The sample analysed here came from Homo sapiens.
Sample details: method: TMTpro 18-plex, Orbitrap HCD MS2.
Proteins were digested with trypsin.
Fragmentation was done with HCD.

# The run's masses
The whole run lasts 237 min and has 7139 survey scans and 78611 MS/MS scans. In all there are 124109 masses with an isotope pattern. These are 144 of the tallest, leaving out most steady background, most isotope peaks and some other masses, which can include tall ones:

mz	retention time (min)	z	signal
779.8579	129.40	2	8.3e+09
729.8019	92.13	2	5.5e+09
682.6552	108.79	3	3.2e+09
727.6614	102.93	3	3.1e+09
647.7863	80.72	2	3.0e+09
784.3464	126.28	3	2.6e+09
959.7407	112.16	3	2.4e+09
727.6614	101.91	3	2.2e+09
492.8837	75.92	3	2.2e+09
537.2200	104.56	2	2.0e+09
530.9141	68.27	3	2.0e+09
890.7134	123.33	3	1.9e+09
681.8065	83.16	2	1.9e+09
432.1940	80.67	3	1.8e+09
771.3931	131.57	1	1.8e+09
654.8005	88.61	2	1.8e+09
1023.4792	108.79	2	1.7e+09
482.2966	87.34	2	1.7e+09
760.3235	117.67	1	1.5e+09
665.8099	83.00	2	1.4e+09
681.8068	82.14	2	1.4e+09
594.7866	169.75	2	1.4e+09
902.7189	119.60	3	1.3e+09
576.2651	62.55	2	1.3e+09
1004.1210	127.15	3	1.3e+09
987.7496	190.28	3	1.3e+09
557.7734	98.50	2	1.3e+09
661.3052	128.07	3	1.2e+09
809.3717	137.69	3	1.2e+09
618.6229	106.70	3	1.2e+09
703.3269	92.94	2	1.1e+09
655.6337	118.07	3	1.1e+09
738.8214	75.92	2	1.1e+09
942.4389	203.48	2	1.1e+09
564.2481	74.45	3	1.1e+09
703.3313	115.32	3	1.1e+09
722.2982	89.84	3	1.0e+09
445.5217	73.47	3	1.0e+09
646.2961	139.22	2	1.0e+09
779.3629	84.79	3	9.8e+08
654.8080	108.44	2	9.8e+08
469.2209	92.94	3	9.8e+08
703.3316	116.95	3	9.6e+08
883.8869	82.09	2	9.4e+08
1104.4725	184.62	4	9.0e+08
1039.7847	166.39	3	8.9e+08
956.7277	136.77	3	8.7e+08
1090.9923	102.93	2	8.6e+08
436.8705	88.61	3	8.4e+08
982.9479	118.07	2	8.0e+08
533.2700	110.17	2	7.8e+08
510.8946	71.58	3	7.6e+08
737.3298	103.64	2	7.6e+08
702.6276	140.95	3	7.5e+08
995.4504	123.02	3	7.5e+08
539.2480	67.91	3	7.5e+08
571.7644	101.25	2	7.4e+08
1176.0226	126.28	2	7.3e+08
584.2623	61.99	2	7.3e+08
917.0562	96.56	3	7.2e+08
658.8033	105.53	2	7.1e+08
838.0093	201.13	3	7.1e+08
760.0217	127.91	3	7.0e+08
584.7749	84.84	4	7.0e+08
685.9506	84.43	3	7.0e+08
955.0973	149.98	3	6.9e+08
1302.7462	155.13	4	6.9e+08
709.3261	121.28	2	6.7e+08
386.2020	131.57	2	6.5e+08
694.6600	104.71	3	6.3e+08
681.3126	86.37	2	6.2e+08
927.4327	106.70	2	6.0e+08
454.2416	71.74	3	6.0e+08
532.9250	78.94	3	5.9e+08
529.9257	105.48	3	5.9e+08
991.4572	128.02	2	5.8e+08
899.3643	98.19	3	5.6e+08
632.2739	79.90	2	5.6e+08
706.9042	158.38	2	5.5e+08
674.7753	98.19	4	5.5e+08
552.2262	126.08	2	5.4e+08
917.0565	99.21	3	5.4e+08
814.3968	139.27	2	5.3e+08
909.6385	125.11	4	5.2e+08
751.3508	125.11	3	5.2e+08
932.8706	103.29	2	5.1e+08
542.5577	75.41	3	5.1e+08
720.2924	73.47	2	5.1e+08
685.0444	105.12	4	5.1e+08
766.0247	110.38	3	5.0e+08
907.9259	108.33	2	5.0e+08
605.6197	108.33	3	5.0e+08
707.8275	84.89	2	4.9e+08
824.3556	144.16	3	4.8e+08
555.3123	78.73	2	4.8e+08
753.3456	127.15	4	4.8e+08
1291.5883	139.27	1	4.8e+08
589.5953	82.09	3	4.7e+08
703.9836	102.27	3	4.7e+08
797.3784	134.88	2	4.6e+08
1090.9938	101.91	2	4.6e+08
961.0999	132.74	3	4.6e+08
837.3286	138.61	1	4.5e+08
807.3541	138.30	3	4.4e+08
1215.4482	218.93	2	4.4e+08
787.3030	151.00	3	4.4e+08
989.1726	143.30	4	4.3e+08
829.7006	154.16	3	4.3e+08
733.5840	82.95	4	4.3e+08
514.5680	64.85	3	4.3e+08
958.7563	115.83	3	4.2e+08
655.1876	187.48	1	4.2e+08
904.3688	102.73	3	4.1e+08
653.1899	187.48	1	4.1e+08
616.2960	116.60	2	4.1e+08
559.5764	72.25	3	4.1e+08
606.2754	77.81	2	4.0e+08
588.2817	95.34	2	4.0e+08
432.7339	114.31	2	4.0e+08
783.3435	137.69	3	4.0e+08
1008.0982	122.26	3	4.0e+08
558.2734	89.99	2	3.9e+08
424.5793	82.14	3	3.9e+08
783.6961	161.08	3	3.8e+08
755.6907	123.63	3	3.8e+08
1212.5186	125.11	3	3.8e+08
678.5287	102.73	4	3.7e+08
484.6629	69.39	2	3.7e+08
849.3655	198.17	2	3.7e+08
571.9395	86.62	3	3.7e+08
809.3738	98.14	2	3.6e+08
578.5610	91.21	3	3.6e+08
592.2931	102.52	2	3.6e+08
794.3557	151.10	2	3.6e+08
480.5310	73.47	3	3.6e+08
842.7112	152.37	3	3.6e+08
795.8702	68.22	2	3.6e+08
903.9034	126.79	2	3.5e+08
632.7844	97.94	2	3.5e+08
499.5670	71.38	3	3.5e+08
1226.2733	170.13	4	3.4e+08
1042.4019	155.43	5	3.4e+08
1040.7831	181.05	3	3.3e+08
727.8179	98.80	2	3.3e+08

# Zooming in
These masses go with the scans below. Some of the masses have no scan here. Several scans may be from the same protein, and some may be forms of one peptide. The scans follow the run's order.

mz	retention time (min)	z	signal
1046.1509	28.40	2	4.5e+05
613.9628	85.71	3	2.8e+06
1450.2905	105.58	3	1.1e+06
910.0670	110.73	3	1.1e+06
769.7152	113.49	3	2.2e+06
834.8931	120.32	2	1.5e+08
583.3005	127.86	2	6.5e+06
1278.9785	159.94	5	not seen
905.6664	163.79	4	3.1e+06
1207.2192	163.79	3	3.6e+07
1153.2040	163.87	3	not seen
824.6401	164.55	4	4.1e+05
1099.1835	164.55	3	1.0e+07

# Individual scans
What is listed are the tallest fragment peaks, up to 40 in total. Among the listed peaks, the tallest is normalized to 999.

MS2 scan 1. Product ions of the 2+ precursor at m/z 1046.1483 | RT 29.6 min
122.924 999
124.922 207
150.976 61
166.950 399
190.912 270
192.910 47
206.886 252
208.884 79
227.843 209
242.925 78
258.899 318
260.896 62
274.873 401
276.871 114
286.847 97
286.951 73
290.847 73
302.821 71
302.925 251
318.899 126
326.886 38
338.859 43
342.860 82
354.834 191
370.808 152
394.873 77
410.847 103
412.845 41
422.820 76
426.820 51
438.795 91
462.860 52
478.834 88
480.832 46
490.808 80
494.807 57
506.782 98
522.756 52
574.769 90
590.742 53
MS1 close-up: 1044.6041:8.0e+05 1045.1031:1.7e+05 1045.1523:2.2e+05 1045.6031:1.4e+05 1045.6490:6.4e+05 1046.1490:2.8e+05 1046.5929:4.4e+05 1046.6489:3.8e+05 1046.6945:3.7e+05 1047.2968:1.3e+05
Marked peaks: no ion series assigned
Peptide call: unassigned

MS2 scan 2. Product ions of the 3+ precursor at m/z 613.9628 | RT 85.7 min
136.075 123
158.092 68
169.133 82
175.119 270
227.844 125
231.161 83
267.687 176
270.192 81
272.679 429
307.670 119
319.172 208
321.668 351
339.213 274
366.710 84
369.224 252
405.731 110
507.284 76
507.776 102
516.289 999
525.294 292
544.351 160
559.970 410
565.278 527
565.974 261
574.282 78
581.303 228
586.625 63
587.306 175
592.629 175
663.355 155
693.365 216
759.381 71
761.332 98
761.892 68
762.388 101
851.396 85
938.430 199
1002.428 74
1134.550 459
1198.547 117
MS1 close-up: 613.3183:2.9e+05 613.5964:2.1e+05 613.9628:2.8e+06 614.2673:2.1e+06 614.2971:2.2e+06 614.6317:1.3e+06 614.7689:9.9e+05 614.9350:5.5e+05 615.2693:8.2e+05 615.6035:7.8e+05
Marked peaks:
y1 +R: 175.12
y8: 1002.43
y10 +PV: 1198.55
b1²⁺ +(+304.21)-R: 231.16
b2²⁺ +T(+79.97): 321.67
y1-NH3: 158.09
y7-CH4SO: 851.40
y8-CH4SO: 938.43
y10-CH4SO: 1134.55
b2-H3PO4: 544.35
b2-H3PO4²⁺: 272.68
precursor-H3PO4³⁺: 581.30
precursor-CH4SO³⁺: 592.63
immonium Y: 136.08
Peptide call: (+304.21)-RT(+79.97)PVSYQNTM(+15.99)SR
ID confidence: fairly confident

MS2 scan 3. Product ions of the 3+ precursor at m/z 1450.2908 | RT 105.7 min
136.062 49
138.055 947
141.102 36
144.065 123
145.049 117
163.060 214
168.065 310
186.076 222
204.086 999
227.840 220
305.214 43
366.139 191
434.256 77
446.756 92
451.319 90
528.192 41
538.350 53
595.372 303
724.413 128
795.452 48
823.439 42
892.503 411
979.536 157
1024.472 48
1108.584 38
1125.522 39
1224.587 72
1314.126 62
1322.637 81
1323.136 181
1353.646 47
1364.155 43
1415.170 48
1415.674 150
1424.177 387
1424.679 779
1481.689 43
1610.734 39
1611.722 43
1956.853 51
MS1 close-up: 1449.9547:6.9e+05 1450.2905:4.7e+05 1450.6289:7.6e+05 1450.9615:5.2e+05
Marked peaks:
y1 +K(+304.21): 451.32
y2 +S: 538.35
y3 +G: 595.37
y4 +E: 724.41
y5 +A: 795.45
y6 +P: 892.50
y6²⁺: 446.76
y7 +S: 979.54
y8 +E: 1108.58
b1 +(+304.21)-E: 434.26
HexNAc fragment oxonium: 138.06
HexNAc fragment oxonium: 144.07
HexNAc-2H2O oxonium: 168.07
HexNAc-H2O oxonium: 186.08
HexNAc oxonium: 204.09
HexHexNAc oxonium: 366.14
Hex2HexNAc oxonium: 528.19
Y4³⁺: 1125.52
Y0²⁺: 1322.64
Y1²⁺: 1424.18
tag ion: 305.21
Y0²⁺ iso1: 1323.14
Y1²⁺ iso1: 1424.68
Peptide call: (+304.21)-EN(+1702.58)GTDTVQEEEESPAEGSK(+304.21) selected as M+2
ID confidence: fairly confident

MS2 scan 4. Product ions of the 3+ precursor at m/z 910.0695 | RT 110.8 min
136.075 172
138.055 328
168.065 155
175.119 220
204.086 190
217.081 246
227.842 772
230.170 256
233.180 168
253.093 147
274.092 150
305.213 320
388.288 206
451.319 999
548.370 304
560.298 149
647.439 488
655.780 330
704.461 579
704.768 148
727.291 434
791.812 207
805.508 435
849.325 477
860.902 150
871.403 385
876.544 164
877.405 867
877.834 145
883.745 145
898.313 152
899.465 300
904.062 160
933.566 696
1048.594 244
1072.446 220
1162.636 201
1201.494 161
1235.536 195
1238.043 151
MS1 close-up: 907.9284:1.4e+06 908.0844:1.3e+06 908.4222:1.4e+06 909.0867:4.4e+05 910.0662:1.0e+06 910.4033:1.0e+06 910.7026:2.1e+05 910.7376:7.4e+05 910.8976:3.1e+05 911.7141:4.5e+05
Marked peaks: no ion series assigned
Peptide call: unidentified

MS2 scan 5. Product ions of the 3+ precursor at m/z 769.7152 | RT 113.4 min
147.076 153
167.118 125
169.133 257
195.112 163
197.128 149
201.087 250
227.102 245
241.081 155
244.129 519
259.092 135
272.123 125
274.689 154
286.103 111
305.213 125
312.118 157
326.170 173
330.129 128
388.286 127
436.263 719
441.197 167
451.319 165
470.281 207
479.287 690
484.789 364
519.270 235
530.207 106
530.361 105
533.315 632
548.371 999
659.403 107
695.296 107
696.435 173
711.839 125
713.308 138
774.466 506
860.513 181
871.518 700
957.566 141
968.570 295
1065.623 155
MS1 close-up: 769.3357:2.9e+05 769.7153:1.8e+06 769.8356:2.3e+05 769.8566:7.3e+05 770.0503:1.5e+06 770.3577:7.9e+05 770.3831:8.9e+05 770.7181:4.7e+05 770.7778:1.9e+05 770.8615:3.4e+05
Marked peaks:
y1 +K(+304.21): 451.32
y2 +P: 548.37
y2²⁺: 274.69
y4 +PE: 774.47
y5 +P: 871.52
y5²⁺: 436.26
y6 +P: 968.57
y6²⁺: 484.79
y7 +P: 1065.62
y7²⁺: 533.32
b2 +EE: 259.09
b3 +A: 330.13
b5 +EA: 530.21
y2-H2O: 530.36
y3-H2O: 659.40
b2-H2O: 241.08
b3-H2O: 312.12
int PP-CO: 167.12
int PV-CO: 169.13
int PP: 195.11
int PV: 197.13
int EA: 201.09
int PE: 227.10
int AEA: 272.12
int PVE: 326.17
int PVED: 441.20
tag ion: 305.21
Peptide call: EEAEAPVEDGSQPPPPEPK(+304.21)
ID confidence: confident

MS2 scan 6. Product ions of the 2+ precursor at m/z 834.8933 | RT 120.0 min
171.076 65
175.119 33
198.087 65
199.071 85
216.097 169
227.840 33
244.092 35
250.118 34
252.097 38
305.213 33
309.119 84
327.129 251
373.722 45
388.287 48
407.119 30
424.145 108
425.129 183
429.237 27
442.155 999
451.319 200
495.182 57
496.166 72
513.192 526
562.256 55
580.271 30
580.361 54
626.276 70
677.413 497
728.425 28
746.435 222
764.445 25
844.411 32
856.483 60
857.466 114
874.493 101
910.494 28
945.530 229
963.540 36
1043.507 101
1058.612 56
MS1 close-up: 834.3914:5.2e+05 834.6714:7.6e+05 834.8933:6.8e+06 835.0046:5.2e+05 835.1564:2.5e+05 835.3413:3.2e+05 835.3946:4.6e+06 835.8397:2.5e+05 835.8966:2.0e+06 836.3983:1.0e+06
Marked peaks: no ion series assigned
Peptide call: no confident match

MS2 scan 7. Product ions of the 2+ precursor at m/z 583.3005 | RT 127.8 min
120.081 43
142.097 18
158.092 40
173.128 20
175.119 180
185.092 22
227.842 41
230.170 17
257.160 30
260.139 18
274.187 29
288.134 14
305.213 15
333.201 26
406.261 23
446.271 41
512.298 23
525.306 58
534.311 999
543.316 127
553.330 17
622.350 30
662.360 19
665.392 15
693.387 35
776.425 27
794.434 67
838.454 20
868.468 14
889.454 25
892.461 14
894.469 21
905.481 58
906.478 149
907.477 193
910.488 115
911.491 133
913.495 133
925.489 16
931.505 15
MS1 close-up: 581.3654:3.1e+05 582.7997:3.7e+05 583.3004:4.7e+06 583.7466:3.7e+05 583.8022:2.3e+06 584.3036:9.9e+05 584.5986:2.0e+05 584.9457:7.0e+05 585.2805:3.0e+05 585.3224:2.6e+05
Marked peaks:
y1 +R: 175.12
y2 +V: 274.19
y4 +AT: 446.27
b1 +(+304.21)-T: 406.26
b2 +F: 553.33
y1-NH3: 158.09
y2-NH3: 257.16
y6-H3PO4: 662.36
b3-H3PO4: 622.35
b4-H3PO4: 693.39
b5-H3PO4: 794.43
precursor-H3PO4²⁺: 534.31
immonium F: 120.08
tag ion: 305.21
Peptide call: (+304.21)-TFS(+79.97)ATVR
ID confidence: fairly confident

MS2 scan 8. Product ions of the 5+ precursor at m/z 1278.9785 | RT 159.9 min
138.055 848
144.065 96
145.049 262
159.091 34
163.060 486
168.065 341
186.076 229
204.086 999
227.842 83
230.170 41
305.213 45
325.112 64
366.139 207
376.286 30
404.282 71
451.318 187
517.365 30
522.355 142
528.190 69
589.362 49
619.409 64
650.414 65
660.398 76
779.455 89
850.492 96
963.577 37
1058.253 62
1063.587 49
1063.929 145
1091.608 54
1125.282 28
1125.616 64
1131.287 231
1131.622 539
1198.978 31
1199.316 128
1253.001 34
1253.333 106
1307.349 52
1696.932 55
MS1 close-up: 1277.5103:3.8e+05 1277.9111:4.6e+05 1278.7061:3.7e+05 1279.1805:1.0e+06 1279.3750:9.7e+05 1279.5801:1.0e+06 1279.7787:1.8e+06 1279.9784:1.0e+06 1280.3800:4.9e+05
Marked peaks:
y1 +K(+304.21): 451.32
y2 +A: 522.36
y3 +Q: 650.41
y4 +E: 779.46
y5 +A: 850.49
y6 +L: 963.58
b1 +(+304.21)-V: 404.28
b2 +I: 517.37
a1: 376.29
HexNAc fragment oxonium: 138.06
HexNAc fragment oxonium: 144.07
HexNAc-2H2O oxonium: 168.07
HexNAc-H2O oxonium: 186.08
HexNAc oxonium: 204.09
HexHexNAc oxonium: 366.14
Hex2HexNAc oxonium: 528.19
Y1³⁺: 1063.59
Y2³⁺: 1131.29
immonium W: 159.09
tag ion: 305.21
Y1³⁺ iso1: 1063.93
Y2³⁺ iso1: 1131.62
Peptide call: (+304.21)-VINETWAWK(+304.21)NATLAEQAK(+304.21) with an N-glycan of about 3405 Da, composition not settled
ID confidence: fairly confident

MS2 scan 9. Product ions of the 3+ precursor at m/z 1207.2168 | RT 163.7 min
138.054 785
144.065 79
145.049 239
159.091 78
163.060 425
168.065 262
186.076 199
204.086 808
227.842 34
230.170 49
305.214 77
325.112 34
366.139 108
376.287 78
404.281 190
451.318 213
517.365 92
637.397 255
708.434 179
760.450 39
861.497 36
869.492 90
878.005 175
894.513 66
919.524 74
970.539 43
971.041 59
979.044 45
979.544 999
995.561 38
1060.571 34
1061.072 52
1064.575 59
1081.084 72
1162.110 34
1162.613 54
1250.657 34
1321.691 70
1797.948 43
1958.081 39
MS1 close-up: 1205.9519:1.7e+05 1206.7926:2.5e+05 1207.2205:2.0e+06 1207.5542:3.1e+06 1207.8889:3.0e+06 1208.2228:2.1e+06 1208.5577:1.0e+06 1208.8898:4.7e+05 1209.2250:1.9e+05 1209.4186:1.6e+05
Marked peaks:
y1 +K(+304.21): 451.32
y2 +W: 637.40
y3 +A: 708.43
y4 +W: 894.51
y5 +T: 995.56
b1 +(+304.21)-V: 404.28
b2 +I: 517.37
b4 +NE: 760.45
b5 +T: 861.50
a1: 376.29
HexNAc fragment oxonium: 138.05
HexNAc fragment oxonium: 144.07
HexNAc-2H2O oxonium: 168.07
HexNAc-H2O oxonium: 186.08
HexNAc oxonium: 204.09
HexHexNAc oxonium: 366.14
Y0²⁺: 878.01
Y1²⁺: 979.54
Y2²⁺: 1081.08
Y3²⁺: 1162.11
Y1: 1958.08
immonium W: 159.09
tag ion: 305.21
Y3²⁺ iso1: 1162.61
Peptide call: (+304.21)-VIN(+1864.63)ETWAWK(+304.21)
ID confidence: fairly confident

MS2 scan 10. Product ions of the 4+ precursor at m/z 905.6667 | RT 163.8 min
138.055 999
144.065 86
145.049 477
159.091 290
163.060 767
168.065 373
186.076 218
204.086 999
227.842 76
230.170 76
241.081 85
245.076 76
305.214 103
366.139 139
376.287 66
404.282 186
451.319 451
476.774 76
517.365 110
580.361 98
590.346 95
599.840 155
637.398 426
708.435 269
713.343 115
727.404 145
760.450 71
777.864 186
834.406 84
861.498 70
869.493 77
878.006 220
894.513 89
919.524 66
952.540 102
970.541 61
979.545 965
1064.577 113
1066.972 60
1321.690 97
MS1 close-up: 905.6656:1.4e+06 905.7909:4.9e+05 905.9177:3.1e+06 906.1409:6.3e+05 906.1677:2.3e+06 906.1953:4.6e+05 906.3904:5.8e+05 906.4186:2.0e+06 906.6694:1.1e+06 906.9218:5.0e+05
Marked peaks:
y1 +K(+304.21): 451.32
y2 +W: 637.40
y3 +A: 708.44
y4 +W: 894.51
b1 +(+304.21)-V: 404.28
b2 +I: 517.37
b4 +NE: 760.45
b5 +T: 861.50
a1: 376.29
HexNAc fragment oxonium: 138.06
HexNAc fragment oxonium: 144.07
HexNAc-2H2O oxonium: 168.07
HexNAc-H2O oxonium: 186.08
HexNAc oxonium: 204.09
HexHexNAc oxonium: 366.14
Y0²⁺: 878.01
Y1²⁺: 979.55
immonium W: 159.09
tag ion: 305.21
Peptide call: (+304.21)-VIN(+1864.63)ETWAWK(+304.21)
ID confidence: fairly confident

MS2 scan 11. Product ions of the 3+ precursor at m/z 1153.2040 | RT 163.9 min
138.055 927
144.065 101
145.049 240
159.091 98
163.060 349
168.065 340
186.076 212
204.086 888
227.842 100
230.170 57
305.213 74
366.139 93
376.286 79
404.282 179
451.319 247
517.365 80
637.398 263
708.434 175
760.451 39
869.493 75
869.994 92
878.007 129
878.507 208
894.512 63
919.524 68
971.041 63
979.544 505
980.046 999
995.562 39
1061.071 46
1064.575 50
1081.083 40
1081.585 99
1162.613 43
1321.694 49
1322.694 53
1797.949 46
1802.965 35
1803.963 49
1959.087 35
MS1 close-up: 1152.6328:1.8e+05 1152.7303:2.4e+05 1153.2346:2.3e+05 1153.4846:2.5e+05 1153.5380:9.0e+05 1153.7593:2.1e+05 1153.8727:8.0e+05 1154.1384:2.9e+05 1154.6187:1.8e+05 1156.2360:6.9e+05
Marked peaks:
y1 +K(+304.21): 451.32
y2 +W: 637.40
y3 +A: 708.43
y4 +W: 894.51
y5 +T: 995.56
b1 +(+304.21)-V: 404.28
b2 +I: 517.37
b4 +NE: 760.45
a1: 376.29
HexNAc fragment oxonium: 138.06
HexNAc fragment oxonium: 144.07
HexNAc-2H2O oxonium: 168.07
HexNAc-H2O oxonium: 186.08
HexNAc oxonium: 204.09
HexHexNAc oxonium: 366.14
Y0²⁺: 878.01
Y1²⁺: 979.54
Y2²⁺: 1081.08
immonium W: 159.09
tag ion: 305.21
Y0²⁺ iso1: 878.51
Y1²⁺ iso1: 980.05
Y2²⁺ iso1: 1081.59
Peptide call: (+304.21)-VIN(+1702.58)ETWAWK(+304.21)
ID confidence: fairly confident

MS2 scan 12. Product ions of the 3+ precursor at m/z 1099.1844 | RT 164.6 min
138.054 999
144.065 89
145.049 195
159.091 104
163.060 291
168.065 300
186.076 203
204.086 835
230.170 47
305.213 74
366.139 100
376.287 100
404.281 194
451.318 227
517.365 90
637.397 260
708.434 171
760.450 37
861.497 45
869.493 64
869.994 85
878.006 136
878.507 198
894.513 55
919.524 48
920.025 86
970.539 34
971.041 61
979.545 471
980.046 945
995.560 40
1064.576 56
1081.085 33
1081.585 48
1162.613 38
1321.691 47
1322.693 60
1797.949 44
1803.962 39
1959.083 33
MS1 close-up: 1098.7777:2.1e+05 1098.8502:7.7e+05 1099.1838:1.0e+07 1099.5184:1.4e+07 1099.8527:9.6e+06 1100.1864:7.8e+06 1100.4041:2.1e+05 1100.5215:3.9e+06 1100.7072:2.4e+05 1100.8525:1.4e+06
Marked peaks:
y1 +K(+304.21): 451.32
y2 +W: 637.40
y3 +A: 708.43
y4 +W: 894.51
y5 +T: 995.56
b1 +(+304.21)-V: 404.28
b2 +I: 517.37
b4 +NE: 760.45
b5 +T: 861.50
a1: 376.29
HexNAc fragment oxonium: 138.05
HexNAc fragment oxonium: 144.07
HexNAc-2H2O oxonium: 168.07
HexNAc-H2O oxonium: 186.08
HexNAc oxonium: 204.09
HexHexNAc oxonium: 366.14
Y0²⁺: 878.01
Y1²⁺: 979.55
Y2²⁺: 1081.09
immonium W: 159.09
tag ion: 305.21
Y0²⁺ iso1: 878.51
Y1²⁺ iso1: 980.05
Y2²⁺ iso1: 1081.59
Peptide call: (+304.21)-VIN(+1540.53)ETWAWK(+304.21)
ID confidence: fairly confident

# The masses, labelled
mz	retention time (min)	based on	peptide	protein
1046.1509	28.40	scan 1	unlabelled	-
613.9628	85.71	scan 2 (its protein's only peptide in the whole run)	(+304.21)-RT(+79.97)PVSYQNTM(+15.99)SR	NCOR1 (rests on one peptide)
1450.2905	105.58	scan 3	(+304.21)-EN(+1702.58)GTDTVQEEEESPAEGSK(+304.21) selected as M+2	HYOU1
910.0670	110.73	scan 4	unlabelled	-
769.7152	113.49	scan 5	EEAEAPVEDGSQPPPPEPK(+304.21)	HYOU1
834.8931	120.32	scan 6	unlabelled	-
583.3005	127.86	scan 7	(+304.21)-TFS(+79.97)ATVR	CARHSP1
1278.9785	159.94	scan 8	(+304.21)-VINETWAWK(+304.21)NATLAEQAK(+304.21) plus an N-glycan near 3405 Da; its composition is open	HYOU1
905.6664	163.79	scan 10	(+304.21)-VIN(+1864.63)ETWAWK(+304.21)	HYOU1
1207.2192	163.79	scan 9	(+304.21)-VIN(+1864.63)ETWAWK(+304.21)	HYOU1
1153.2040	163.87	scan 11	(+304.21)-VIN(+1702.58)ETWAWK(+304.21)	HYOU1
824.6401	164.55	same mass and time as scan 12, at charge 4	(+304.21)-VIN(+1540.53)ETWAWK(+304.21)	HYOU1
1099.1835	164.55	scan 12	(+304.21)-VIN(+1540.53)ETWAWK(+304.21)	HYOU1

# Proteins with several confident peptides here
- Scans 3, 5, 8, 9, 10, 11 and 12: 4 peptides of Hypoxia up-regulated protein 1 (HYOU1, Q9Y4L1). These scans cover residues 595-613, 624-642 and 860-877 of its 999 residues.